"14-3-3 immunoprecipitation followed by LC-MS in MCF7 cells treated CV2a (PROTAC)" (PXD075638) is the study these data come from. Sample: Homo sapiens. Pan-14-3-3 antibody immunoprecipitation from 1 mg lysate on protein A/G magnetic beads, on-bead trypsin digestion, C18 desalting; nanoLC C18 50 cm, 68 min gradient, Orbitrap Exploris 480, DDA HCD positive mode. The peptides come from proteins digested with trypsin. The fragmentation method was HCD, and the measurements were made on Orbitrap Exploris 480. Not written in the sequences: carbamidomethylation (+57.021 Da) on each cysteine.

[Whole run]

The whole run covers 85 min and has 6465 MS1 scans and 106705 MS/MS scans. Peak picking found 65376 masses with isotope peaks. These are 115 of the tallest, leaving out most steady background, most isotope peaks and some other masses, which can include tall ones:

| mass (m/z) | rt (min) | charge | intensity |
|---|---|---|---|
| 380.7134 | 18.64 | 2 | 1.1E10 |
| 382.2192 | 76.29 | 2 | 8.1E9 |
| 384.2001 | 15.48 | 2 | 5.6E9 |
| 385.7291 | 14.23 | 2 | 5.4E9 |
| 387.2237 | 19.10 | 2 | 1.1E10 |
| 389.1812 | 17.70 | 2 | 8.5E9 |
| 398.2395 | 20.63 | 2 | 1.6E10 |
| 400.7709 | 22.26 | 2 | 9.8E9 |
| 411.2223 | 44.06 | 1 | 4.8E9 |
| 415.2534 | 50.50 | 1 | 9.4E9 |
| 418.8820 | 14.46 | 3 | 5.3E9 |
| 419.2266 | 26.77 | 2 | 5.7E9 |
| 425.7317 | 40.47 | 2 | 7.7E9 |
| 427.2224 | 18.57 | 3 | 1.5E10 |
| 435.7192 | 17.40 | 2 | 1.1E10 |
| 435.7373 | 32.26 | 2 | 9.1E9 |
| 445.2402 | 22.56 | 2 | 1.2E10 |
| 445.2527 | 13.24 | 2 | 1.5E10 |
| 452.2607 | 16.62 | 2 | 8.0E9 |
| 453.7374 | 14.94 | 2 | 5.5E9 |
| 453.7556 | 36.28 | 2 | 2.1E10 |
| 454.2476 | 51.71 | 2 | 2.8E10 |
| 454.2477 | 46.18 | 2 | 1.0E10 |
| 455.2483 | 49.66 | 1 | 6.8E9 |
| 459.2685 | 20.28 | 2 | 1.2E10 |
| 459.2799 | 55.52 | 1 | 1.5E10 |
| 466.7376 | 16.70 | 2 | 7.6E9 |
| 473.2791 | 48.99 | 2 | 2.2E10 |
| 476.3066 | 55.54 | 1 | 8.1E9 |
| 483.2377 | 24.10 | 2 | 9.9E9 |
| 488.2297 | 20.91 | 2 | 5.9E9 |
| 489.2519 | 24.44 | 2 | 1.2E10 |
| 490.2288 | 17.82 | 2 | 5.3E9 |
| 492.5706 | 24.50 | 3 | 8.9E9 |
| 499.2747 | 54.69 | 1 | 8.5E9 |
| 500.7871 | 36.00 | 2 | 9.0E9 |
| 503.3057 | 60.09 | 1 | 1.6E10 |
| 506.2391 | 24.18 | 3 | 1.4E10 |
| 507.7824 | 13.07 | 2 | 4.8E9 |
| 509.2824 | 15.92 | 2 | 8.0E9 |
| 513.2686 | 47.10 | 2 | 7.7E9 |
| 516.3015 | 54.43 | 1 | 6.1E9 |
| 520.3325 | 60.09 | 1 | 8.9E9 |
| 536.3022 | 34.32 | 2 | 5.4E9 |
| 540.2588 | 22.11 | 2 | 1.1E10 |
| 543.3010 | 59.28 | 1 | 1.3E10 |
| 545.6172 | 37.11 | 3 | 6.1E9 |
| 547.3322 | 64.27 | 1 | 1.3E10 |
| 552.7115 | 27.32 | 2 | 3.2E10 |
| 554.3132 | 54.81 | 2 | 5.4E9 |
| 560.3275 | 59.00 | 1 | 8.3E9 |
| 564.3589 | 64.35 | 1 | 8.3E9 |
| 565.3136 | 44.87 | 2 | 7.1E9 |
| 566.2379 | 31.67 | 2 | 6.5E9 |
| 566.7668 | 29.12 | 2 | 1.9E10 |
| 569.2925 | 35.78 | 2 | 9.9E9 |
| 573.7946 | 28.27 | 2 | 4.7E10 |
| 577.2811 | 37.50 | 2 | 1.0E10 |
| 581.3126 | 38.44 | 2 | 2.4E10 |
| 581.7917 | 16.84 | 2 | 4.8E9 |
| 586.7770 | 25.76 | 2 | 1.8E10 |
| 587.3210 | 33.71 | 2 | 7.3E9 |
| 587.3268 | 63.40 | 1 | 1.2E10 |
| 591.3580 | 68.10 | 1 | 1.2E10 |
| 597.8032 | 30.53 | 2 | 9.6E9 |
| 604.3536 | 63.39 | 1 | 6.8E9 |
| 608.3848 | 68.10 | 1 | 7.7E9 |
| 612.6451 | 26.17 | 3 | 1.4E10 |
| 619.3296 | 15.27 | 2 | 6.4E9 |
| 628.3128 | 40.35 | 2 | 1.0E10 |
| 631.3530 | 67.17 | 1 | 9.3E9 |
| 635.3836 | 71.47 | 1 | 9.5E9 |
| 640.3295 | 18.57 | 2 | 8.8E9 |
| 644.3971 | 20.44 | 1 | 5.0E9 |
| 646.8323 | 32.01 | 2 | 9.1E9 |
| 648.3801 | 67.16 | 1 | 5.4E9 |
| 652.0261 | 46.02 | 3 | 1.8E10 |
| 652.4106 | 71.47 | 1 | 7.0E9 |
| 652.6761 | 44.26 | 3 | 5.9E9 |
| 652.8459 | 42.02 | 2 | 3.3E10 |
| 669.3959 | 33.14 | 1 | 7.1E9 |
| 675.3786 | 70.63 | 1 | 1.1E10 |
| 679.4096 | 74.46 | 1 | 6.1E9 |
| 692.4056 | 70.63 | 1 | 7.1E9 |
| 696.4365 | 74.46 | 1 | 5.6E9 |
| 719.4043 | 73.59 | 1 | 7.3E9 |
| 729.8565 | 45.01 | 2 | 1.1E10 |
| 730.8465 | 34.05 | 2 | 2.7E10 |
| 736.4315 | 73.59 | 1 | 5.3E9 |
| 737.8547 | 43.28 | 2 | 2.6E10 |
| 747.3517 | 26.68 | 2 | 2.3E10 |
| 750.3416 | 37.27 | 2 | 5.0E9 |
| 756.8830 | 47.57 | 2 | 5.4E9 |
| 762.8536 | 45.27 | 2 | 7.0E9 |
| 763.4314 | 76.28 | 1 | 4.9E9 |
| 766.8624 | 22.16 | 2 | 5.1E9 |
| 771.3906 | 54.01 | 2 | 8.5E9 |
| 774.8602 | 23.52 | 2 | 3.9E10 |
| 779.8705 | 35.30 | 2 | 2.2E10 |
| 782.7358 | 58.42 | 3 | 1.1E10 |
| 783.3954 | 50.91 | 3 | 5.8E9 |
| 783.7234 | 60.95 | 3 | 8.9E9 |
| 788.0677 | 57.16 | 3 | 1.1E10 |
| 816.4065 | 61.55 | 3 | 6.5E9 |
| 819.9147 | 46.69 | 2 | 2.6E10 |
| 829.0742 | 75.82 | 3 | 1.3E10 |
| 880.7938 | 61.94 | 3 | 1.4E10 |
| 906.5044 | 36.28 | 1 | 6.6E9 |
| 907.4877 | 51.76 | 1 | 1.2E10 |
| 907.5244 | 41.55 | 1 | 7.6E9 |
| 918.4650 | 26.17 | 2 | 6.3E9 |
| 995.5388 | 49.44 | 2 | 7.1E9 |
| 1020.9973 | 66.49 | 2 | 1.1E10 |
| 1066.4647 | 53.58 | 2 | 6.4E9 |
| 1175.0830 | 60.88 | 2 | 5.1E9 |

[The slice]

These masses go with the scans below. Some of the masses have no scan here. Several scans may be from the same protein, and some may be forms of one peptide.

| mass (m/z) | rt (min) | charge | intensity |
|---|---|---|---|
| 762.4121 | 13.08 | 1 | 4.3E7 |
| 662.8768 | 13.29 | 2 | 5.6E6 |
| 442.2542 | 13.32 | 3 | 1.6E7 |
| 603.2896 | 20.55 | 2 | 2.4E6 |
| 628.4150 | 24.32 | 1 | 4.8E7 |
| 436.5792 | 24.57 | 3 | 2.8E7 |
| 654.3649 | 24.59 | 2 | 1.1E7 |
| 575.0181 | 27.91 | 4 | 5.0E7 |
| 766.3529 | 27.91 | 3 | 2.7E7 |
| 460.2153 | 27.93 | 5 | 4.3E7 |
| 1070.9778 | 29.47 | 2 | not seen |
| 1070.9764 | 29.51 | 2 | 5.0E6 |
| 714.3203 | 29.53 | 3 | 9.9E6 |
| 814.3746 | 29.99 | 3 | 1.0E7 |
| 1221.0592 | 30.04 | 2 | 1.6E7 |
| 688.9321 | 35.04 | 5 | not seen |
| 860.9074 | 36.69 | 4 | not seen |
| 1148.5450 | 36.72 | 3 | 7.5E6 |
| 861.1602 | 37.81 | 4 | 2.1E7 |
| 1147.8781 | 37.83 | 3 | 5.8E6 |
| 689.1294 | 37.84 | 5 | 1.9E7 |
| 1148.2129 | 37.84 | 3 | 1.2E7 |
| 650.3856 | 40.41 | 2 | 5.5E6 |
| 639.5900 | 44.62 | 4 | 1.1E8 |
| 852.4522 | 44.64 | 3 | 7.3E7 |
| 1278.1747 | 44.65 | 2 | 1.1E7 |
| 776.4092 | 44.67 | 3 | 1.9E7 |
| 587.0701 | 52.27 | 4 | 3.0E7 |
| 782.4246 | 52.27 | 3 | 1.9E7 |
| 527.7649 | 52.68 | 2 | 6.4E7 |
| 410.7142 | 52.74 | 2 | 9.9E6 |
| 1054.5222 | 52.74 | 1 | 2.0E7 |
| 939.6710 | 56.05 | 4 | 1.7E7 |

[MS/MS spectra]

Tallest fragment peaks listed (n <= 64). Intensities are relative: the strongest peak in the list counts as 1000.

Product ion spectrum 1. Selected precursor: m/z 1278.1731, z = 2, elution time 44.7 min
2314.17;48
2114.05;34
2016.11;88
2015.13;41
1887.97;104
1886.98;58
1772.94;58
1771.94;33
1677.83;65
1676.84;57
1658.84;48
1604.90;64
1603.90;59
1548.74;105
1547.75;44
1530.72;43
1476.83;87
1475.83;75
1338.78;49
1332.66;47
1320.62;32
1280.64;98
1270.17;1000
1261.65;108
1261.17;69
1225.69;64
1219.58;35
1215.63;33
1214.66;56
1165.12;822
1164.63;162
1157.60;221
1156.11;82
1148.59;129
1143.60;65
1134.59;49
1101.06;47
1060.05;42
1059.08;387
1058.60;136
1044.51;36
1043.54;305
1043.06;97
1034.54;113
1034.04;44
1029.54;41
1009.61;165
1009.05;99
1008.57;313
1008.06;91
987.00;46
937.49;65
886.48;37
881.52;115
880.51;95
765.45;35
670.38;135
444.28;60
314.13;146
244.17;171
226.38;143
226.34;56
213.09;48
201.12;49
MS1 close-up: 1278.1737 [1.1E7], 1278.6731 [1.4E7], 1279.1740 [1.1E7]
Interpretation: EVPDTPTNVQHLTDKPLPESIPK (0.60); alternatively other (0.40)
Source protein: Protein FAM83B (FAM83B, Q5T0W9), if the peptide is right
Matched peaks: y2+ (244.17), y4+ (444.28), y6+ (670.38), y8+ (880.51), b14+ (1547.75), y7-H2O+ (765.45), b14-NH3+ (1530.72), a2+ (201.12)

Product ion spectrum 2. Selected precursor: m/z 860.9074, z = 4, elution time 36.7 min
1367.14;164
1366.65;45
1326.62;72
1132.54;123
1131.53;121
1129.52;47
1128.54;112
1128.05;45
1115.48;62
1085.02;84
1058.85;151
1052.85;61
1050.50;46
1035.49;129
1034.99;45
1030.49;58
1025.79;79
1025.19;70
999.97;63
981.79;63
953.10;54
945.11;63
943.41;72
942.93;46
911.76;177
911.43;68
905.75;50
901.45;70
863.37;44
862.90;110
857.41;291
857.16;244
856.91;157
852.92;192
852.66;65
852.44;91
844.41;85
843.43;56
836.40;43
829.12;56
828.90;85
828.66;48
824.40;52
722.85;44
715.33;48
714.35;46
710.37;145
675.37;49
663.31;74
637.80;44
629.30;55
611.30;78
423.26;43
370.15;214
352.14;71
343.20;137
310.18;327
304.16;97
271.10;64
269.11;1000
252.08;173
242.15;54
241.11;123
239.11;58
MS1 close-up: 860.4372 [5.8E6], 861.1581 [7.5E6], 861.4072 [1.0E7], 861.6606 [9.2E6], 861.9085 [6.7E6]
Interpretation: MHTLQVPENHSVALNQTTNGHTESNNYIYK (0.90)
Source protein: Protein FAM83B (FAM83B, Q5T0W9)
Matched peaks: y2+ (310.18), y3+ (423.26), y7+ (901.45), y8+ (1030.49), y9+ (1131.53), y11++ (663.31), b2+ (269.11), b3+ (370.15), b5+ (611.30), b6+ (710.37), b9+ (1050.50), b11++ (637.80), b13++ (722.85), b3-H2O+ (352.14), a2+ (241.11), internal-TLQ (343.20), y9+ isotope (1132.54)

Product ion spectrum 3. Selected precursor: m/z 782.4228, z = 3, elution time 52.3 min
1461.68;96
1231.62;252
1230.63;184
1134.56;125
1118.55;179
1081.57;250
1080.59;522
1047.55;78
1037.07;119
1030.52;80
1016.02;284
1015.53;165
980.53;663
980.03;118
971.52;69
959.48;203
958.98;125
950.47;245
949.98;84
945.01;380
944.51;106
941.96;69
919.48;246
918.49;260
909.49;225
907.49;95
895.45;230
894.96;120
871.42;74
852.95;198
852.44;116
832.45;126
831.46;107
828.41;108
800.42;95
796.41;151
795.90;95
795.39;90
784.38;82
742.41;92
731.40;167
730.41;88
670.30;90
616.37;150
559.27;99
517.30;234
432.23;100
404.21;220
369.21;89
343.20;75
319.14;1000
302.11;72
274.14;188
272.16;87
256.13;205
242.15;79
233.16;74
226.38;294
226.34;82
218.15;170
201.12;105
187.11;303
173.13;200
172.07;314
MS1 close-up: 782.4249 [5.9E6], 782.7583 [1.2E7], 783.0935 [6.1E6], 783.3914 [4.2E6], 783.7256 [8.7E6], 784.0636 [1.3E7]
Interpretation: SVSIAALLDVNKEESNKELASK (0.90)
Source protein: Protein FAM83B (FAM83B, Q5T0W9)
Matched peaks: y10+ (1134.56), y14++ (795.90), y15++ (852.44), y17++ (944.51), y18++ (980.03), b2+ (187.11), b3+ (274.14), y4-NH3++ (201.12), y10-NH3++ (559.27), y18-NH3++ (971.52), b3-H2O+ (256.13), b4-H2O+ (369.21), b20-H2O++ (1047.55), y14++ isotope (796.41), y15++ isotope (852.95)
Probable co-eluting peptide: NGFIQSLKDDPSQSTNVLGEAK [z=3] - b2+ (172.07), y2+ (218.15), b3+ (319.14), y4+ (404.21), b4+ (432.23), y5+ (517.30), y7+ (730.41), y8+ (831.46), y9+ (918.49), b10+ (1118.55), y12+ (1230.63)

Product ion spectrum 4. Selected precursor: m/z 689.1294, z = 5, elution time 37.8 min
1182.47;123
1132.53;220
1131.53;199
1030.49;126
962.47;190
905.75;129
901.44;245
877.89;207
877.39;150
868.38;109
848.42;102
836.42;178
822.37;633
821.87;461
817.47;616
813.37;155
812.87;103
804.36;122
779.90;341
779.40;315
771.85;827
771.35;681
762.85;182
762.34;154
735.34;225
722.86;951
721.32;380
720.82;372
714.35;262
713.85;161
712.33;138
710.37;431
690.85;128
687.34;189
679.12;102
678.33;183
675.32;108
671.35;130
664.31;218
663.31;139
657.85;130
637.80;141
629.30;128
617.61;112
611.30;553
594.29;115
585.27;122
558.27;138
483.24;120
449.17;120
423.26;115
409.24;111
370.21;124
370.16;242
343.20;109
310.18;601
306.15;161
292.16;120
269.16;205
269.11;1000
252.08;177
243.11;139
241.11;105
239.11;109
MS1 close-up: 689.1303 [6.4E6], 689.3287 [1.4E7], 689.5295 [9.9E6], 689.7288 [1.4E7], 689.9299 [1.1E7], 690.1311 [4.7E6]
Against scan 2, this peptide measures about 1.01 Da heavier. The peaks in common include scan 2's b11++, b13++, y2+, y3+, y7+, y8+, y9+ and y11++.
Interpretation: MHTLQVPENHSVALNQTTN[+0.9840]GHTESNNYIYK (0.98)
Source protein: Protein FAM83B (FAM83B, Q5T0W9)
Matched peaks: y2+ (310.18), y3+ (423.26), y7+ (901.44), y8+ (1030.49), y9+ (1131.53), y11++ (663.31), y12++ (720.82), y13++ (771.35), y14++ (821.87), b2+ (269.11), b3+ (370.16), b4+ (483.24), b5+ (611.30), b5++ (306.15), b6+ (710.37), b10++ (594.29), b11++ (637.80), b12++ (687.34), b13++ (722.86), b14++ (779.40), b15++ (836.42), y13-H2O++ (762.34), y14-H2O++ (812.87), y15-NH3++ (877.39), b12-H2O++ (678.33), b13-H2O++ (713.85), a2+ (241.11), internal-HT (239.11), internal-NQ (243.11), internal-TLQ (343.20), internal-PENHSV (664.31), b13-H2O++ isotope (714.35), y12++ isotope (721.32), y13-H2O++ isotope (762.85), y13++ isotope (771.85), b14++ isotope (779.90), y14-H2O++ isotope (813.37), y14++ isotope (822.37), y15-NH3++ isotope (877.89), y9+ isotope (1132.53)

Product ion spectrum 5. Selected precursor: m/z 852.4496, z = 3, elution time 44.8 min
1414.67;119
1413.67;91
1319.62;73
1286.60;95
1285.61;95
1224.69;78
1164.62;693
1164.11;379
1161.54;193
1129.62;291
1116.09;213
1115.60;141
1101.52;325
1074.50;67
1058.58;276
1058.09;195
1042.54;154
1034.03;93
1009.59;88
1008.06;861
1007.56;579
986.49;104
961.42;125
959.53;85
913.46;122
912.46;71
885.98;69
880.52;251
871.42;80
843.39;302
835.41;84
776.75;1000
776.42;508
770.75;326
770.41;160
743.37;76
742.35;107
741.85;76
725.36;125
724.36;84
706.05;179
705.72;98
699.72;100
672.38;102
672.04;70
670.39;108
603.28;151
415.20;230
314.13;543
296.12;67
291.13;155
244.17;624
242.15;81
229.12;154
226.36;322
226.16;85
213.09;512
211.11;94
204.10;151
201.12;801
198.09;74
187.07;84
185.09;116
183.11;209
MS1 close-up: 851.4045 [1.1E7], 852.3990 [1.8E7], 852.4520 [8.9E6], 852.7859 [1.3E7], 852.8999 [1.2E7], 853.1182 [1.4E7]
Interpretation: EVPDTPTNVQHLTDKPLPESIPK (0.90)
Source protein: Protein FAM83B (FAM83B, Q5T0W9)
Matched peaks: y2+ (244.17), y6+ (670.39), y8+ (880.52), y11+ (1224.69), y18++ (1007.56), y19++ (1058.09), y20++ (1115.60), y21++ (1164.11), y21+++ (776.42), b2+ (229.12), y2-H2O+ (226.16), b2-H2O+ (211.11), a2+ (201.12), internal-PDT-H2O (296.12), internal-PDT (314.13), y21+++ isotope (776.75), y18++ isotope (1008.06), y19++ isotope (1058.58), y20++ isotope (1116.09), y21++ isotope (1164.62)

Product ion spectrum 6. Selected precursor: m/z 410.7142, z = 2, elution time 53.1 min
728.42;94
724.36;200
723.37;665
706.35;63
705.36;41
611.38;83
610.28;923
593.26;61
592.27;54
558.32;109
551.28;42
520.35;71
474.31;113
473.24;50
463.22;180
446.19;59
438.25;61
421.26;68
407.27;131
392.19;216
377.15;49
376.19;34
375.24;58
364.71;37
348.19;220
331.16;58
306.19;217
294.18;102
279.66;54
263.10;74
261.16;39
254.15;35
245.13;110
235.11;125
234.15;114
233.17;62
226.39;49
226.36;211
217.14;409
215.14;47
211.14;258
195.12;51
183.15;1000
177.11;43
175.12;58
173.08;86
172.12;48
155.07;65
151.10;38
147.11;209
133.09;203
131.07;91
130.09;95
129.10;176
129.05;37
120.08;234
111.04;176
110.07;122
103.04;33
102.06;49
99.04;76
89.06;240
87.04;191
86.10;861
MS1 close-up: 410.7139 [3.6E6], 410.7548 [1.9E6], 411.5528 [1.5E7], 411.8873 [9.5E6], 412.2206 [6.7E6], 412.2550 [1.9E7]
Interpretation: PLFDNSK (0.99)
Source protein: Protein FAM83B (FAM83B, Q5T0W9)
Matched peaks: y1+ (147.11), y2+ (234.15), y3+ (348.19), y4+ (463.22), y5+ (610.28), y6+ (723.37), b2+ (211.14), b4+ (473.24), y1-H2O+ (129.10), y1-NH3+ (130.09), y3-NH3+ (331.16), y4-NH3+ (446.19), y5-H2O+ (592.27), y5-NH3+ (593.26), y6-H2O+ (705.36), y6-NH3+ (706.35), a2+ (183.15), internal-LF-CO (233.17), internal-FD-CO (235.11), internal-LF (261.16), internal-FD (263.10), internal-LFD (376.19), internal-FDN (377.15), imm. L/I (86.10), imm. F (120.08)

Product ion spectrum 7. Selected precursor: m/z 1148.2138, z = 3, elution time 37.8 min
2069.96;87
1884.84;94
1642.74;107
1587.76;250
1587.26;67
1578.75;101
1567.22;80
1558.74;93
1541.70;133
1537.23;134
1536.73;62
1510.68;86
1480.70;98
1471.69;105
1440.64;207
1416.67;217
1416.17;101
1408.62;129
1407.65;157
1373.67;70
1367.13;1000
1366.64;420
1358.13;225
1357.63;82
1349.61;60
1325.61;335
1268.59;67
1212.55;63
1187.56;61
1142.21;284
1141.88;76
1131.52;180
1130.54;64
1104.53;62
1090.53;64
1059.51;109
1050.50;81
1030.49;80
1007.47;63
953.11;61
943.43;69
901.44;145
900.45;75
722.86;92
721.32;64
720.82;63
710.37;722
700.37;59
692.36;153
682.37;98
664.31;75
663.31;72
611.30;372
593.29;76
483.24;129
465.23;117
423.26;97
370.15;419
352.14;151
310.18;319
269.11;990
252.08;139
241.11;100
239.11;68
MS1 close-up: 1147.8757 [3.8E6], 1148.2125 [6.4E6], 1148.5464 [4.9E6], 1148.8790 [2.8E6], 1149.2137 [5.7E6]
Interpretation: MHTLQVPENHSVALNQTTN[+0.9840]GHTESNNYIYK with an M+1 precursor (0.90)
Source protein: Protein FAM83B (FAM83B, Q5T0W9)
Matched peaks: y2+ (310.18), y3+ (423.26), y5+ (700.37), y7+ (901.44), y8+ (1030.49), y9+ (1131.52), y10+ (1268.59), y11+ (1325.61), y11++ (663.31), y12+ (1440.64), y12++ (720.82), y13+ (1541.70), y14+ (1642.74), y16+ (1884.84), y24++ (1366.64), y25++ (1416.17), y27++ (1536.73), y28++ (1587.26), b2+ (269.11), b3+ (370.15), b4+ (483.24), b5+ (611.30), b6+ (710.37), b9+ (1050.50), b10+ (1187.56), b12+ (1373.67), b13++ (722.86), b16++ (900.45), y24-H2O++ (1357.63), y24-NH3++ (1358.13), y25-NH3++ (1407.65), y26-NH3++ (1471.69), y28-NH3++ (1578.75), b3-H2O+ (352.14), b4-H2O+ (465.23), b5-H2O+ (593.29), b6-H2O+ (692.36), a2+ (241.11), a6+ (682.37), precursor-H2O+++ (1141.88), precursor-NH3+++ (1142.21), internal-HT (239.11), internal-PENHSV (664.31), y12++ isotope (721.32), y24++ isotope (1367.13), y25++ isotope (1416.67), y27++ isotope (1537.23), y28++ isotope (1587.76)

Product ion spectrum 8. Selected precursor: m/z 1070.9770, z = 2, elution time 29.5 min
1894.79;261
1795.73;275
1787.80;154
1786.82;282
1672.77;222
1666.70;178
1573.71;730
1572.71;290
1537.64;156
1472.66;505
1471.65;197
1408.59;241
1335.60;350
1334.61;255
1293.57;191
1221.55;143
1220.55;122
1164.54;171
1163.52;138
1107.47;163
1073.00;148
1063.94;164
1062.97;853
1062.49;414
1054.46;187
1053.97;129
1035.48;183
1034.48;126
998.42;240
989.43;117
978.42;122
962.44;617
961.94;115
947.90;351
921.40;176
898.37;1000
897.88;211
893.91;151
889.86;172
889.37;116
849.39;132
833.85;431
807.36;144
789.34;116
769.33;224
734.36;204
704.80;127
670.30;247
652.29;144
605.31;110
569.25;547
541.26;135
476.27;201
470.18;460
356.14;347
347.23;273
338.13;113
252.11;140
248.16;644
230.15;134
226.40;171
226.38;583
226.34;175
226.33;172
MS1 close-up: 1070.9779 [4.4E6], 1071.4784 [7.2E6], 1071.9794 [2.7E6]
Interpretation: SMHNVTHNLEEDEEEVTK (0.99)
Source protein: Protein FAM83B (FAM83B, Q5T0W9)
Matched peaks: y2+ (248.16), y3+ (347.23), y4+ (476.27), y5+ (605.31), y6+ (734.36), y7+ (849.39), y8+ (978.42), y9+ (1107.47), y10+ (1220.55), y11+ (1334.61), y12+ (1471.65), y13+ (1572.71), y16++ (961.94), b3+ (356.14), b4+ (470.18), b5+ (569.25), b6+ (670.30), b7+ (807.36), b8+ (921.40), b9+ (1034.48), b10+ (1163.52), y2-H2O+ (230.15), b3-H2O+ (338.13), b6-H2O+ (652.29), b7-H2O+ (789.34), a5+ (541.26), y10+ isotope (1221.55), y11+ isotope (1335.60)

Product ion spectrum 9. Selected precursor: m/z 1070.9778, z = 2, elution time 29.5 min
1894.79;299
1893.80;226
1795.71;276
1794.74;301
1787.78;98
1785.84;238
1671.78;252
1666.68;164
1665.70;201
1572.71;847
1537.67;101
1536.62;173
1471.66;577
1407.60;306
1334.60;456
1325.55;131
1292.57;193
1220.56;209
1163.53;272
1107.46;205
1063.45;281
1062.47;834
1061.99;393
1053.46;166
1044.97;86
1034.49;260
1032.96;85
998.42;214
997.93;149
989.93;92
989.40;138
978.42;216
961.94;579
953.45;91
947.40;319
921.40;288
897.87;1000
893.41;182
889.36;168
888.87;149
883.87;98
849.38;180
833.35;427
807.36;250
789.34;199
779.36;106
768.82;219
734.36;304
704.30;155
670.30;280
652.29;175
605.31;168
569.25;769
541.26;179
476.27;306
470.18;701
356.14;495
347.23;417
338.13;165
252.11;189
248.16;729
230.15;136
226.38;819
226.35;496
Same precursor as scan 8 and at about the same time. The peaks in common include that scan's y7+, y8+, y9+, y10+, y11+, y12+, y13+ and y16++.
Interpretation: SMHNVTHNLEEDEEEVTK (0.99)
Source protein: Protein FAM83B (FAM83B, Q5T0W9)
Matched peaks: y2+ (248.16), y3+ (347.23), y4+ (476.27), y5+ (605.31), y6+ (734.36), y7+ (849.38), y8+ (978.42), y9+ (1107.46), y10+ (1220.56), y11+ (1334.60), y12+ (1471.66), y13+ (1572.71), y14+ (1671.78), y15++ (893.41), y16++ (961.94), b3+ (356.14), b4+ (470.18), b5+ (569.25), b6+ (670.30), b7+ (807.36), b8+ (921.40), b9+ (1034.49), b10+ (1163.53), b11+ (1292.57), b12+ (1407.60), b12++ (704.30), b13++ (768.82), b14+ (1665.70), b14++ (833.35), b15+ (1794.74), b15++ (897.87), b16+ (1893.80), b16++ (947.40), b17++ (997.93), y2-H2O+ (230.15), b3-H2O+ (338.13), b6-H2O+ (652.29), b7-H2O+ (789.34), b15-H2O++ (888.87), b15-NH3++ (889.36), b17-NH3++ (989.40), a5+ (541.26), a7+ (779.36), precursor-NH3++ (1062.47), internal-HN (252.11), b16+ isotope (1894.79)

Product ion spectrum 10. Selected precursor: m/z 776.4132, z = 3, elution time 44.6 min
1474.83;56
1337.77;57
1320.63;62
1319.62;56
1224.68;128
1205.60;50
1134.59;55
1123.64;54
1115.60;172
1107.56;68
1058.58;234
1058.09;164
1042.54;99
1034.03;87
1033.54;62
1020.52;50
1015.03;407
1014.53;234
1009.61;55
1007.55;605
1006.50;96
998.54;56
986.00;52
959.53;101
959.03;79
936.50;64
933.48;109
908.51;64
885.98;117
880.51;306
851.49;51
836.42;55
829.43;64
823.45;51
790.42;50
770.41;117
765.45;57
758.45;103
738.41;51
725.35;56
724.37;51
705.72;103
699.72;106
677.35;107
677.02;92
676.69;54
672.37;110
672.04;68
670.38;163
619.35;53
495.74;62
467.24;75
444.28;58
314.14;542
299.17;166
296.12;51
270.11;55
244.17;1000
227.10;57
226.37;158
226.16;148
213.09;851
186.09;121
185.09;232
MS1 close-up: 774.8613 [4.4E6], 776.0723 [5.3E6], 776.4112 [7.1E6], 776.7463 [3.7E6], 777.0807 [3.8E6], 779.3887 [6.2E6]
Against scan 5, this peptide measures about 228.11 Da lighter. The peaks in common include that scan's y2+, y6+, y8+, y11+, y18++, y19++ and y20++.
Interpretation: PDTPTNVQHLTDKPLPESIPK (0.99)
Source protein: Protein FAM83B (FAM83B, Q5T0W9)
Matched peaks: y2+ (244.17), y4+ (444.28), y6+ (670.38), y8+ (880.51), y10+ (1123.64), y11+ (1224.68), y12+ (1337.77), y13+ (1474.83), y15++ (851.49), y16++ (908.51), y17++ (959.03), y18++ (1007.55), y18+++ (672.04), y19++ (1058.09), y19+++ (705.72), y20++ (1115.60), b2+ (213.09), b3+ (314.14), b7+ (725.35), b9++ (495.74), b12+ (1319.62), b13++ (724.37), b15++ (829.43), b18++ (986.00), b19++ (1042.54), y2-H2O+ (226.16), y7-H2O+ (765.45), y18-H2O++ (998.54), b3-H2O+ (296.12), b17-H2O++ (933.48), b19-H2O++ (1033.54), b19-NH3++ (1034.03), a2+ (185.09), precursor-H2O+++ (770.41), internal-PE (227.10), y18+++ isotope (672.37), y17++ isotope (959.53), b12+ isotope (1320.63)

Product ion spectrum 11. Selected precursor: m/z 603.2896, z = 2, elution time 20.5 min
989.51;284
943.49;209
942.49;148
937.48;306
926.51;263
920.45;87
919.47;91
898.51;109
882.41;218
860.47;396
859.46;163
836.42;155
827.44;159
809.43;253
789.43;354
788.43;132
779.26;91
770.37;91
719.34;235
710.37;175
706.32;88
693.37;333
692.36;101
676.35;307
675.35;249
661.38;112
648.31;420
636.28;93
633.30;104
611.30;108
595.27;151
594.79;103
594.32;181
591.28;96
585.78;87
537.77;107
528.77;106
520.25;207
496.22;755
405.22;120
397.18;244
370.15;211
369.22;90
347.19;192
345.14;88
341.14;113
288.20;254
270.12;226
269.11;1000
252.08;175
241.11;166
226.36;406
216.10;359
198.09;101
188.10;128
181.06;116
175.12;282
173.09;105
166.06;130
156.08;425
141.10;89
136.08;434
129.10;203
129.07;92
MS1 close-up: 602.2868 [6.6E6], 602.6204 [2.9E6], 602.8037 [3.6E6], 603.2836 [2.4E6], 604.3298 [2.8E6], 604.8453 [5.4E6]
Compared with scan 2, this peptide measures about 2235.04 Da lighter. The peaks in common include scan 2's b2+, b3+, b5+ and b6+.
Interpretation: MHTLQVPENH (0.99)
Source protein: Protein FAM83B (FAM83B, Q5T0W9)
Matched peaks: y1+ (156.08), y2+ (270.12), y4+ (496.22), y7+ (836.42), y8+ (937.48), y9++ (537.77), b2+ (269.11), b3+ (370.15), b5+ (611.30), b6+ (710.37), y6-NH3+ (706.32), y8-H2O+ (919.47), y8-NH3+ (920.45), y9-H2O++ (528.77), b6-H2O+ (692.36), a2+ (241.11), internal-PEN (341.14)

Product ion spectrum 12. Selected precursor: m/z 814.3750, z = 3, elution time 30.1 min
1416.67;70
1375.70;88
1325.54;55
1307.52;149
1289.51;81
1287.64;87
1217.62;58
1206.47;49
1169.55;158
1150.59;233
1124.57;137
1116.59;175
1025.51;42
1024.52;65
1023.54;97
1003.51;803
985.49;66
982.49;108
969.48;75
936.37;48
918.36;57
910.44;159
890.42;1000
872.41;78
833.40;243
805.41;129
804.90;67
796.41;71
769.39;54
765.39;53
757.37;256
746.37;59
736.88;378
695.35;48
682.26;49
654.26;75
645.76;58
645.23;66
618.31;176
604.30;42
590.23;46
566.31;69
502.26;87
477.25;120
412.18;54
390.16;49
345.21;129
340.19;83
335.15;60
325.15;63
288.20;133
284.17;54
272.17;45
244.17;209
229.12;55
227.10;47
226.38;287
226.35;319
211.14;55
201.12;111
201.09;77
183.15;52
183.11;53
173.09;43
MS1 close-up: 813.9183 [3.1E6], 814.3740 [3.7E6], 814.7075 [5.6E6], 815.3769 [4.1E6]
Interpretation: EVNSCTTGSSNSTIIGSQGSETPK (0.99)
Source protein: Protein FAM83B (FAM83B, Q5T0W9)
Matched peaks: y2+ (244.17), y3+ (345.21), y6+ (618.31), y7+ (746.37), y8+ (833.40), y9+ (890.42), y10+ (1003.51), y10++ (502.26), y11+ (1116.59), b2+ (229.12), b5+ (590.23), b9+ (936.37), b13+ (1325.54), y9-H2O+ (872.41), y10-H2O+ (985.49), y13-NH3+ (1287.64), b3-H2O+ (325.15), b4-H2O+ (412.18), b9-H2O+ (918.36), b12-H2O+ (1206.47), b13-H2O+ (1307.52), a2+ (201.12), internal-SNST (390.16)

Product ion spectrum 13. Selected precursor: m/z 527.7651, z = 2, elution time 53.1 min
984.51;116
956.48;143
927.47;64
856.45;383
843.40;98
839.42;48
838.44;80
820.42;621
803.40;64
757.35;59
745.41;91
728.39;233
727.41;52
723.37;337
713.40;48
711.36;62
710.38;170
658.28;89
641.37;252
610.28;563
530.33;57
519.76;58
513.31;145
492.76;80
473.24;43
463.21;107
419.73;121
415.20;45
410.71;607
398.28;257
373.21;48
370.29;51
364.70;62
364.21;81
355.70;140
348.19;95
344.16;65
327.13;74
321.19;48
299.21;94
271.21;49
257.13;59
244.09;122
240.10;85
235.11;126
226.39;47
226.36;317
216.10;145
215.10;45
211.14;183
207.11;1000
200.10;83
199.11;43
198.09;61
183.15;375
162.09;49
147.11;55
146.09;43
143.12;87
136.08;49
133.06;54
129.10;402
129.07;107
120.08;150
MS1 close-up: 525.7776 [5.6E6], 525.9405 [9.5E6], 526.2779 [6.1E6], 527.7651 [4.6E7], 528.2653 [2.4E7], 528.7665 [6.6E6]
Against scan 6, the neutral mass is about 234.10 Da heavier. Shared peaks include that scan's y1+, y3+, y4+, y5+ and y6+.
Interpretation: SFPLFDNSK (0.99)
Source protein: Protein FAM83B (FAM83B, Q5T0W9)
Matched peaks: y1+ (147.11), y3+ (348.19), y4+ (463.21), y5+ (610.28), y6+ (723.37), y7+ (820.42), y7++ (410.71), b2+ (235.11), y1-H2O+ (129.10), y7-NH3+ (803.40), a2+ (207.11), internal-PLFD (473.24), imm. F (120.08)

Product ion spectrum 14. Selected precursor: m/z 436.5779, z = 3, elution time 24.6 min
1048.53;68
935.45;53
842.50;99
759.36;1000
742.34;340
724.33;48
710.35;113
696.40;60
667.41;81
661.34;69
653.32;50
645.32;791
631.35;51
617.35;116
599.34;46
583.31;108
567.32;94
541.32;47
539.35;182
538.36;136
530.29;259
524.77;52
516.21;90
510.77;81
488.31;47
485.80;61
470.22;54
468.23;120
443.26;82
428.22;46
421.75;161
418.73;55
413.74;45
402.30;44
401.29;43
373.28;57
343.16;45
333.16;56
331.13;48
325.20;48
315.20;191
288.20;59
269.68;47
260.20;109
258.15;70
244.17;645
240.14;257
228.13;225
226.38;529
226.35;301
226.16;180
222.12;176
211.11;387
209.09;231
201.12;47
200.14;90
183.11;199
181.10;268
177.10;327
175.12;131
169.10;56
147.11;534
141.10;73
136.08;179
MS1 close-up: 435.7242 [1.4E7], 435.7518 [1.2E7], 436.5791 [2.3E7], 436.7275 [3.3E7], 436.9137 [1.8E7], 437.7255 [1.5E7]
Interpretation: [-17.0265]-QPEKPKEDLLK (0.99)
Source protein: Protein FAM83B (FAM83B, Q5T0W9)
Matched peaks: y1+ (147.11), y2+ (260.20), y3+ (373.28), y4+ (488.31), y5+ (617.35), y7+ (842.50), y7++ (421.75), y8++ (485.80), b2+ (209.09), b8+ (935.45), b8++ (468.23), b9+ (1048.53), b9++ (524.77), y5-H2O+ (599.34), y9-H2O++ (541.32), a2+ (181.10)
Probable co-eluting peptide: LNDSQAPK [z=2] - b2+ (228.13), y2+ (244.17), y3+ (315.20), b3+ (343.16), y4+ (443.26), y5+ (530.29), y6+ (645.32), y7+ (759.36)

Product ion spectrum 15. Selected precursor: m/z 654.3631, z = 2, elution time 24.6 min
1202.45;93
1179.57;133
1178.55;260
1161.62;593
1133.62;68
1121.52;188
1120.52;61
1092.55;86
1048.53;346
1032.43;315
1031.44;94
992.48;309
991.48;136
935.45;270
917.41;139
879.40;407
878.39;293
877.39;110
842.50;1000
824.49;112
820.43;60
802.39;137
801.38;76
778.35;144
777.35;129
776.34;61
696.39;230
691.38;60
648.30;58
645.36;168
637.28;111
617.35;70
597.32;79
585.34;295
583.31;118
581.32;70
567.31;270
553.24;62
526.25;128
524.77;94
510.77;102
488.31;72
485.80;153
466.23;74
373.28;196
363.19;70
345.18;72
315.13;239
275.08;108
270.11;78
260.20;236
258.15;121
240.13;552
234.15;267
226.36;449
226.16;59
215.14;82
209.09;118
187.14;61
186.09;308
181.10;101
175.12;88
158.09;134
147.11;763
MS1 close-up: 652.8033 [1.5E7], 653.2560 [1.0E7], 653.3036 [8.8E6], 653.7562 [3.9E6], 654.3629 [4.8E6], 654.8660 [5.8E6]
The same neutral mass as scan 14, at another charge and at about the same time. Recurring here: scan 14's b9++, y1+, y2+, y3+, y4+, y5+, y7+ and y8++.
Interpretation: [-17.0265]-QPEKPKEDLLK (0.99)
Source protein: Protein FAM83B (FAM83B, Q5T0W9)
Matched peaks: y1+ (147.11), y2+ (260.20), y3+ (373.28), y4+ (488.31), y5+ (617.35), y7+ (842.50), y8++ (485.80), b2+ (209.09), b4+ (466.23), b6+ (691.38), b7+ (820.43), b8+ (935.45), b9+ (1048.53), b9++ (524.77), b10+ (1161.62), y7-H2O+ (824.49), a2+ (181.10), a10+ (1133.62), precursor-H2O++ (645.36), internal-PKEDL (583.31), internal-PKEDLL (696.39)

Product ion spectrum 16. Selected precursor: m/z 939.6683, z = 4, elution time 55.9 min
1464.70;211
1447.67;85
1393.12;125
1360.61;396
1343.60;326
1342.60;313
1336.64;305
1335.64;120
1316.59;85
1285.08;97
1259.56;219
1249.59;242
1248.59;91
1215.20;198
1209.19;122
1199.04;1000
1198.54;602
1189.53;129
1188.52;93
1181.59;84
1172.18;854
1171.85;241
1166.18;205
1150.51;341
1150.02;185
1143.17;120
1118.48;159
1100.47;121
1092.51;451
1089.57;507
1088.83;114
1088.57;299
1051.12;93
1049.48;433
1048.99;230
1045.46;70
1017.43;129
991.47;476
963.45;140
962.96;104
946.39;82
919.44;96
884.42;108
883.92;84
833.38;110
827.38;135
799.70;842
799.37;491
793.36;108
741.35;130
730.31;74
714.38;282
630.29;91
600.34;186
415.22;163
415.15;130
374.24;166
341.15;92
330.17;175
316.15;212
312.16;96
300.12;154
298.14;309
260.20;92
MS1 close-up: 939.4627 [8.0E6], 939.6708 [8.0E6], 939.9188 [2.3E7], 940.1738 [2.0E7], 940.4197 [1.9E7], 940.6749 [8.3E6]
Interpretation: IESYLNDHSEATPDSN[+0.9840]GSALGDRFEGYDNPENLK (0.98)
Source protein: Protein FAM83B (FAM83B, Q5T0W9)
Matched peaks: y2+ (260.20), y3+ (374.24), y5+ (600.34), y6+ (714.38), y9+ (1049.48), y12++ (741.35), y14++ (827.38), y15++ (883.92), y16++ (919.44), y17++ (962.96), y18++ (991.47), y19++ (1048.99), y20++ (1092.51), y21++ (1150.02), y22++ (1198.54), y22+++ (799.37), y32+++ (1171.85), b3+ (330.17), b10+ (1188.52), b11+ (1259.56), b12+ (1360.61), b32+++ (1166.18), y22-H2O++ (1189.53), b3-H2O+ (312.16), b12-H2O+ (1342.60), b12-NH3+ (1343.60), internal-PDS (300.12), internal-NPE (341.15), internal-PDSN[+0.9840] (415.15), y22+++ isotope (799.70), y15++ isotope (884.42), y17++ isotope (963.45), y21++ isotope (1150.51), y32+++ isotope (1172.18), y22++ isotope (1199.04)

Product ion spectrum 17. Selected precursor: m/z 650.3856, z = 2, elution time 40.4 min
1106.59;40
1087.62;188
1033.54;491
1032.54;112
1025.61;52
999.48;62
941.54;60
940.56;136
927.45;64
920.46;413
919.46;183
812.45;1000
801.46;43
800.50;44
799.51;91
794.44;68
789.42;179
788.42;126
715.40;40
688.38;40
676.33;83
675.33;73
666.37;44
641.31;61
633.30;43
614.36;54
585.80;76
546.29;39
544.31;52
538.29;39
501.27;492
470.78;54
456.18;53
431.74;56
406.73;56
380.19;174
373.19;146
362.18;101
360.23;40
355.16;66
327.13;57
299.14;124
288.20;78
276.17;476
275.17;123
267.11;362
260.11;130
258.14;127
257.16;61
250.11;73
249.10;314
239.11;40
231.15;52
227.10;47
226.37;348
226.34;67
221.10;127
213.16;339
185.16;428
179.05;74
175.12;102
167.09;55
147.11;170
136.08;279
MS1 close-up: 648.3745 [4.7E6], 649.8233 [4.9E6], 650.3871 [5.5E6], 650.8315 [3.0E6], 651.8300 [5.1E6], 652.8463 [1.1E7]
Interpretation: LVFKPTLPEQK (0.99)
Source protein: Protein FAM83B (FAM83B, Q5T0W9)
Matched peaks: y1+ (147.11), y2+ (275.17), y4+ (501.27), y5+ (614.36), y6+ (715.40), y7+ (812.45), y7++ (406.73), y8+ (940.56), y8++ (470.78), y9+ (1087.62), y9++ (544.31), b2+ (213.16), b3+ (360.23), b7+ (799.51), b9+ (1025.61), y2-H2O+ (257.16), y2-NH3+ (258.14), y7-H2O+ (794.44), a2+ (185.16), internal-PTLPE (538.29)

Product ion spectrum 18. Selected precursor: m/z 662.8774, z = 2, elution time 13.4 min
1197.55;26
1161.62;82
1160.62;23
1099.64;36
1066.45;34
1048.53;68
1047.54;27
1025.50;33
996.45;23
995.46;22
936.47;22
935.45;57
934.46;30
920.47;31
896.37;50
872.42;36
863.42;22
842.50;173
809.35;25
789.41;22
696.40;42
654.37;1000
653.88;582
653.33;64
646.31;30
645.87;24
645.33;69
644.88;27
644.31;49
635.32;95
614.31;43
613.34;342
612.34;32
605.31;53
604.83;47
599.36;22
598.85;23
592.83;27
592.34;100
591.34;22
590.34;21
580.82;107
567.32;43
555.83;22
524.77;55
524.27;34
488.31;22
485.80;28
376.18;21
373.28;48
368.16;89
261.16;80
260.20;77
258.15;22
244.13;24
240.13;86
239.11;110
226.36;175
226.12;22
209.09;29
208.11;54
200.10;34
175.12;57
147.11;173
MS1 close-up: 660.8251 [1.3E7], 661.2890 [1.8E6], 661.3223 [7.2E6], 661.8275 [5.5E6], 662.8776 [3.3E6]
Against scan 14, the neutral mass is about 17.03 Da heavier. The peaks in common include scan 14's y1+, y2+, y3+, y4+, y7+ and y8++. Shifted by that mass: that scan's b2+ to 226.12.
Interpretation: QPEKPKEDLLK (0.99)
Source protein: Protein FAM83B (FAM83B, Q5T0W9)
Matched peaks: y1+ (147.11), y2+ (260.20), y3+ (373.28), y4+ (488.31), y7+ (842.50), y8++ (485.80), y9+ (1099.64), y10++ (598.85), b2+ (226.12), y10-NH3++ (590.34), b2-H2O+ (208.11), b2-NH3+ (209.09), b8-H2O+ (934.46), b8-NH3+ (935.45), b9-H2O+ (1047.54), b9-NH3+ (1048.53), b9-H2O++ (524.27), b9-NH3++ (524.77), b10-H2O+ (1160.62), b10-NH3+ (1161.62), b10-H2O++ (580.82), precursor-H2O++ (653.88), precursor-NH3++ (654.37), internal-EK-H2O (240.13), internal-EK (258.15)

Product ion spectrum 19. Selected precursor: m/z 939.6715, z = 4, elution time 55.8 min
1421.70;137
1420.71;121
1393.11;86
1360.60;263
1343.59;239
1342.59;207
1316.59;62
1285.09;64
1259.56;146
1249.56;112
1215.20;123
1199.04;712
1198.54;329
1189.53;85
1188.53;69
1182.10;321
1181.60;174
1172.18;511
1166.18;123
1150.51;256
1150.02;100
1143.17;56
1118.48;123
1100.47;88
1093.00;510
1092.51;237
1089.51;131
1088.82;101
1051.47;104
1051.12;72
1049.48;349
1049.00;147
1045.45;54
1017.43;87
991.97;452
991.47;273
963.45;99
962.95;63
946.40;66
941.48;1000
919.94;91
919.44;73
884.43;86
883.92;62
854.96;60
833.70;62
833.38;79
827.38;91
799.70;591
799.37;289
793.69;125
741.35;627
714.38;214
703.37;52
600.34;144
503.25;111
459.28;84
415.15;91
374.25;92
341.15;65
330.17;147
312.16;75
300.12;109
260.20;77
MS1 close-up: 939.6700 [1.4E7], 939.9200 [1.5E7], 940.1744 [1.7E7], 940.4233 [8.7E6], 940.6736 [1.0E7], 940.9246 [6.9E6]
The same precursor as scan 16 and at about the same time. Recurring here: scan 16's y16++, y17++, y18++, y19++, y20++, y21++, y22++ and y22+++.
Interpretation: IESYLNDHSEATPDSN[+0.9840]GSALGDRFEGYDNPENLK (0.90)
Source protein: Protein FAM83B (FAM83B, Q5T0W9)
Matched peaks: y2+ (260.20), y5+ (600.34), y6+ (714.38), y9+ (1049.48), y12++ (741.35), y14++ (827.38), y15++ (883.92), y16++ (919.44), y17++ (962.95), y18++ (991.47), y19++ (1049.00), y20++ (1092.51), y21++ (1150.02), y22++ (1198.54), y22+++ (799.37), b3+ (330.17), b10+ (1188.53), b11+ (1259.56), b12+ (1360.60), b32+++ (1166.18), y22-H2O++ (1189.53), b3-H2O+ (312.16), b12-H2O+ (1342.59), b12-NH3+ (1343.59), internal-PDS (300.12), internal-NPE (341.15), internal-PDSN[+0.9840] (415.15), y22+++ isotope (799.70), y15++ isotope (884.43), y16++ isotope (919.94), y17++ isotope (963.45), y18++ isotope (991.97), y21++ isotope (1150.51), y22++ isotope (1199.04)

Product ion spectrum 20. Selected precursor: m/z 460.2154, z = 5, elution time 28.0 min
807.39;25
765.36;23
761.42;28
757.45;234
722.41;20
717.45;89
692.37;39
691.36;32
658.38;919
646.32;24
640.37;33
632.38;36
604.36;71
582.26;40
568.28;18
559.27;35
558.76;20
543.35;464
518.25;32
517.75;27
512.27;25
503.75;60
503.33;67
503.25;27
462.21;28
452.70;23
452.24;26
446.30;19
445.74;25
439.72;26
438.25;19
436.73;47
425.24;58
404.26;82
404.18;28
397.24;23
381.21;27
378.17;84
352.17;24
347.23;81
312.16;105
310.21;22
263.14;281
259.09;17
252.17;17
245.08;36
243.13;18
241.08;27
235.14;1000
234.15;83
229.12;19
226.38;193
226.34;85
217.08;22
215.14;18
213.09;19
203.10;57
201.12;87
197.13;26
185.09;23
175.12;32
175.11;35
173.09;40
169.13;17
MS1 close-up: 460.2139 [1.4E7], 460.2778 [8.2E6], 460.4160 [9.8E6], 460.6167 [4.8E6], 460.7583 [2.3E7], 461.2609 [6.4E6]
Relative to scan 9, the neutral mass is about 156.10 Da heavier. Moved by the same mass: scan 9's y2+ to 404.26 (y3+ here), y3+ to 503.33 (y4+ here), y4+ to 632.38 (y5+ here), y5+ to 761.42 (y6+ here).
Interpretation: SMHNVTHNLEEDEEEVTKR (0.90)
Source protein: Protein FAM83B (FAM83B, Q5T0W9)
Matched peaks: y1+ (175.12), y3+ (404.26), y4+ (503.33), y4++ (252.17), y5+ (632.38), y6+ (761.42), y6++ (381.21), y7++ (445.74), y8++ (503.25), b7++ (404.18), b9++ (517.75), b10++ (582.26), y7-H2O++ (436.73), y9-H2O++ (558.76), b9++ isotope (518.25)
Probable co-eluting peptide: YVDPVISK [z=2] - y2+ (234.15), b2+ (263.14), y3+ (347.23), b3+ (378.17), y4+ (446.30), y5+ (543.35), y6+ (658.38), y7+ (757.45)

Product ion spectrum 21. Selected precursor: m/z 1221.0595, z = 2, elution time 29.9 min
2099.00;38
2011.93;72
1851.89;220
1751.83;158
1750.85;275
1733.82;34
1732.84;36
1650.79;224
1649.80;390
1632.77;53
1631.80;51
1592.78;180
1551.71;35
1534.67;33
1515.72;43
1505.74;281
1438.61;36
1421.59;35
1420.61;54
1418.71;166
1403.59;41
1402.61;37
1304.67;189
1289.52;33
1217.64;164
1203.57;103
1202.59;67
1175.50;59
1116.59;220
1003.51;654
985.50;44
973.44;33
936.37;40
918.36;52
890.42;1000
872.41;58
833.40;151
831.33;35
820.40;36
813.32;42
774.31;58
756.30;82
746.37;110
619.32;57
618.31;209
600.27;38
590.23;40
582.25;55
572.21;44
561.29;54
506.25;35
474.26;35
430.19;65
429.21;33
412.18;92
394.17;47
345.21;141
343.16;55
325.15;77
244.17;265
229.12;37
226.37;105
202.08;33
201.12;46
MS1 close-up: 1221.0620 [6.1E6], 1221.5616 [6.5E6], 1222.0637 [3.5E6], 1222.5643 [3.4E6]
The same neutral mass as scan 12, in a different charge state and at about the same time. Shared peaks include scan 12's y2+, y3+, y6+, y7+, y8+, y9+, y10+ and y11+.
Interpretation: EVNSCTTGSSNSTIIGSQGSETPK (0.99)
Source protein: Protein FAM83B (FAM83B, Q5T0W9)
Matched peaks: y2+ (244.17), y3+ (345.21), y4+ (474.26), y5+ (561.29), y6+ (618.31), y7+ (746.37), y8+ (833.40), y9+ (890.42), y10+ (1003.51), y11+ (1116.59), y12+ (1217.64), y13+ (1304.67), y14+ (1418.71), y15+ (1505.74), y16+ (1592.78), y17+ (1649.80), y18+ (1750.85), y19+ (1851.89), y20+ (2011.93), b2+ (229.12), b3+ (343.16), b4+ (430.19), b5+ (590.23), b9+ (936.37), b14+ (1438.61), b15+ (1551.71), y9-H2O+ (872.41), y10-H2O+ (985.50), y17-H2O+ (1631.80), y17-NH3+ (1632.77), y18-H2O+ (1732.84), y18-NH3+ (1733.82), b3-H2O+ (325.15), b4-H2O+ (412.18), b7-H2O+ (774.31), b8-H2O+ (831.33), b9-H2O+ (918.36), b14-H2O+ (1420.61), b14-NH3+ (1421.59), b15-NH3+ (1534.67), a2+ (201.12), internal-NS (202.08)

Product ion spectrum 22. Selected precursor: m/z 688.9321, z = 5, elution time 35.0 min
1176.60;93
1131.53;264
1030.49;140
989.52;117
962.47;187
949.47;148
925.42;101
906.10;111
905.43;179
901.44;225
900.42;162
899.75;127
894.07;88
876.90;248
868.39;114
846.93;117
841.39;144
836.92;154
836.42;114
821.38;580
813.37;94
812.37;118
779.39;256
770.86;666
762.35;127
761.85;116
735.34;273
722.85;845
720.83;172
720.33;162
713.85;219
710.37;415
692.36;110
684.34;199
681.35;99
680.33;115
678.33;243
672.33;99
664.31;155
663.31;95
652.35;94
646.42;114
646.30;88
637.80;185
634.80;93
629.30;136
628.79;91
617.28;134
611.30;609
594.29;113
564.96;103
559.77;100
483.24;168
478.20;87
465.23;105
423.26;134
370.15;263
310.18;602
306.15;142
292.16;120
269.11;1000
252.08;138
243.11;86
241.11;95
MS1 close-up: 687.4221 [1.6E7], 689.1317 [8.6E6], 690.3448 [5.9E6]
Same neutral mass as scan 2, at another charge, but 2 min earlier. The peaks in common include scan 2's b11++, b13++, y2+, y3+, y7+, y8+, y9+ and y11++.
Interpretation: MHTLQVPENHSVALNQTTNGHTESNNYIYK (0.99)
Source protein: Protein FAM83B (FAM83B, Q5T0W9)
Matched peaks: y2+ (310.18), y3+ (423.26), y7+ (901.44), y8+ (1030.49), y9+ (1131.53), y10++ (634.80), y11++ (663.31), y12++ (720.33), y13++ (770.86), y14++ (821.38), b2+ (269.11), b3+ (370.15), b4+ (483.24), b5+ (611.30), b5++ (306.15), b6+ (710.37), b10++ (594.29), b11++ (637.80), b13++ (722.85), b14++ (779.39), b15++ (836.42), y13-H2O++ (761.85), y14-H2O++ (812.37), y15-NH3++ (876.90), b4-H2O+ (465.23), b6-H2O+ (692.36), b11-H2O++ (628.79), b12-H2O++ (678.33), b13-H2O++ (713.85), a2+ (241.11), internal-NQ (243.11), internal-PENHSV (664.31), b11-H2O++ isotope (629.30), y12++ isotope (720.83), y13-H2O++ isotope (762.35)

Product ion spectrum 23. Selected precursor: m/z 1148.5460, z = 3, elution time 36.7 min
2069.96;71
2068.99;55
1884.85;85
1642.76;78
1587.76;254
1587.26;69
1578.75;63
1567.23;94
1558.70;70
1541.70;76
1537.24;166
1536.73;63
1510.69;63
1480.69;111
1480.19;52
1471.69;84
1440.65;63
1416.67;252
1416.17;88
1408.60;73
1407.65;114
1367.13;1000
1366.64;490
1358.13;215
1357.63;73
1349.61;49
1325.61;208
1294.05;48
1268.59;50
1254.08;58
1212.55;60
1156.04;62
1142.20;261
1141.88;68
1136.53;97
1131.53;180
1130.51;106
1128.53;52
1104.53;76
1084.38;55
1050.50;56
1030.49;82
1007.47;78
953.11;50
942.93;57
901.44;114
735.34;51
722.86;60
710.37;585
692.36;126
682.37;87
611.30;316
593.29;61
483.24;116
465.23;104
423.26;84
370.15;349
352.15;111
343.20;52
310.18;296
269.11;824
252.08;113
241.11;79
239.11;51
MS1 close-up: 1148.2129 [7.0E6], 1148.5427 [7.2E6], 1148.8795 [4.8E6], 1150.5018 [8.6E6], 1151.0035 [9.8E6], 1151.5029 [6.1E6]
Interpretation: MHTLQVPENHSVALNQTTN[+0.9840]GHTESNNYIYK with an M+2 precursor (0.90)
Source protein: Protein FAM83B (FAM83B, Q5T0W9)
Matched peaks: y2+ (310.18), y3+ (423.26), y7+ (901.44), y8+ (1030.49), y9+ (1131.53), y10+ (1268.59), y11+ (1325.61), y12+ (1440.65), y13+ (1541.70), y14+ (1642.76), y16+ (1884.85), y16++ (942.93), y18+ (2068.99), y24++ (1366.64), y25++ (1416.17), y26++ (1480.19), y27++ (1536.73), y28++ (1587.26), b2+ (269.11), b3+ (370.15), b4+ (483.24), b5+ (611.30), b6+ (710.37), b9+ (1050.50), b13++ (722.86), b21++ (1156.04), y24-H2O++ (1357.63), y24-NH3++ (1358.13), y25-NH3++ (1407.65), y26-NH3++ (1471.69), y28-NH3++ (1578.75), b3-H2O+ (352.15), b4-H2O+ (465.23), b5-H2O+ (593.29), b6-H2O+ (692.36), a2+ (241.11), a6+ (682.37), precursor-H2O+++ (1141.88), precursor-NH3+++ (1142.20), internal-HT (239.11), internal-TLQ (343.20), y24++ isotope (1367.13), y25++ isotope (1416.67), y26++ isotope (1480.69), y27++ isotope (1537.24), y28++ isotope (1587.76)

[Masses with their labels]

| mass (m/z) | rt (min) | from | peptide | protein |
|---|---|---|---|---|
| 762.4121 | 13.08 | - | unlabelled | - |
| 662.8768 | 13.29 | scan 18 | QPEKPKEDLLK | FAM83B |
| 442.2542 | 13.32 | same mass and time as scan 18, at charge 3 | QPEKPKEDLLK | FAM83B |
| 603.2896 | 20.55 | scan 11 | MHTLQVPENH | FAM83B |
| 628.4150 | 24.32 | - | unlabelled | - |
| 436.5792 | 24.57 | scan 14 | [-17.0265]-QPEKPKEDLLK | FAM83B |
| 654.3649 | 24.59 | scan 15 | [-17.0265]-QPEKPKEDLLK | FAM83B |
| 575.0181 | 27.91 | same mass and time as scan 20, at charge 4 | SMHNVTHNLEEDEEEVTKR | FAM83B |
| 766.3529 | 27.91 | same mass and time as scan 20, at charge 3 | SMHNVTHNLEEDEEEVTKR | FAM83B |
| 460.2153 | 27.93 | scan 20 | SMHNVTHNLEEDEEEVTKR | FAM83B |
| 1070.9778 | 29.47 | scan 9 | SMHNVTHNLEEDEEEVTK | FAM83B |
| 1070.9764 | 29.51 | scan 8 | SMHNVTHNLEEDEEEVTK | FAM83B |
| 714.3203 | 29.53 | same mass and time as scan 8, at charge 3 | SMHNVTHNLEEDEEEVTK | FAM83B |
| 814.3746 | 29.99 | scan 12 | EVNSCTTGSSNSTIIGSQGSETPK | FAM83B |
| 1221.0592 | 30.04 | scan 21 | EVNSCTTGSSNSTIIGSQGSETPK | FAM83B |
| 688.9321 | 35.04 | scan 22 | MHTLQVPENHSVALNQTTNGHTESNNYIYK | FAM83B |
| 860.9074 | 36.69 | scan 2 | MHTLQVPENHSVALNQTTNGHTESNNYIYK | FAM83B |
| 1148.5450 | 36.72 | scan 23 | MHTLQVPENHSVALNQTTN[+0.9840]GHTESNNYIYK with an M+2 precursor | FAM83B |
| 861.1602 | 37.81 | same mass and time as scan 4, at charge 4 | MHTLQVPENHSVALNQTTN[+0.9840]GHTESNNYIYK | FAM83B |
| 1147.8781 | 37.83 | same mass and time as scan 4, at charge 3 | MHTLQVPENHSVALNQTTN[+0.9840]GHTESNNYIYK | FAM83B |
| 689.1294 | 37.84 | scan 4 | MHTLQVPENHSVALNQTTN[+0.9840]GHTESNNYIYK | FAM83B |
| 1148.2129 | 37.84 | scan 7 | MHTLQVPENHSVALNQTTN[+0.9840]GHTESNNYIYK with an M+1 precursor | FAM83B |
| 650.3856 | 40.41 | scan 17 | LVFKPTLPEQK | FAM83B |
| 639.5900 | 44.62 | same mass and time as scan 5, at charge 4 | EVPDTPTNVQHLTDKPLPESIPK | FAM83B |
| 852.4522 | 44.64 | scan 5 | EVPDTPTNVQHLTDKPLPESIPK | FAM83B |
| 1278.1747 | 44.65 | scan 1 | EVPDTPTNVQHLTDKPLPESIPK (uncertain) | FAM83B, if the peptide is right |
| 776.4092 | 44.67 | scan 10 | PDTPTNVQHLTDKPLPESIPK | FAM83B |
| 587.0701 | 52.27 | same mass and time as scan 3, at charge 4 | SVSIAALLDVNKEESNKELASK | FAM83B |
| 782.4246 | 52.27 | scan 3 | SVSIAALLDVNKEESNKELASK | FAM83B |
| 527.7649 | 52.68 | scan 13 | SFPLFDNSK | FAM83B |
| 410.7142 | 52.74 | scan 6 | PLFDNSK | FAM83B |
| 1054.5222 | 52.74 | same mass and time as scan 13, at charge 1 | SFPLFDNSK | FAM83B |
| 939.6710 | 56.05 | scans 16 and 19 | IESYLNDHSEATPDSN[+0.9840]GSALGDRFEGYDNPENLK | FAM83B |

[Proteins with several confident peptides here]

- Scans 2, 3, 4, 5, 6, 7, 8, 9, 10, 11, 12, 13, 14, 15, 16, 17, 18, 19, 20, 21, 22 and 23: 13 peptides of Protein FAM83B (FAM83B, Q5T0W9). These scans cover residues 497-530, 544-601, 611-640, 664-672, 695-705, 709-727 and 737-758 of its 1011 residues. Scan 1 may belong here too.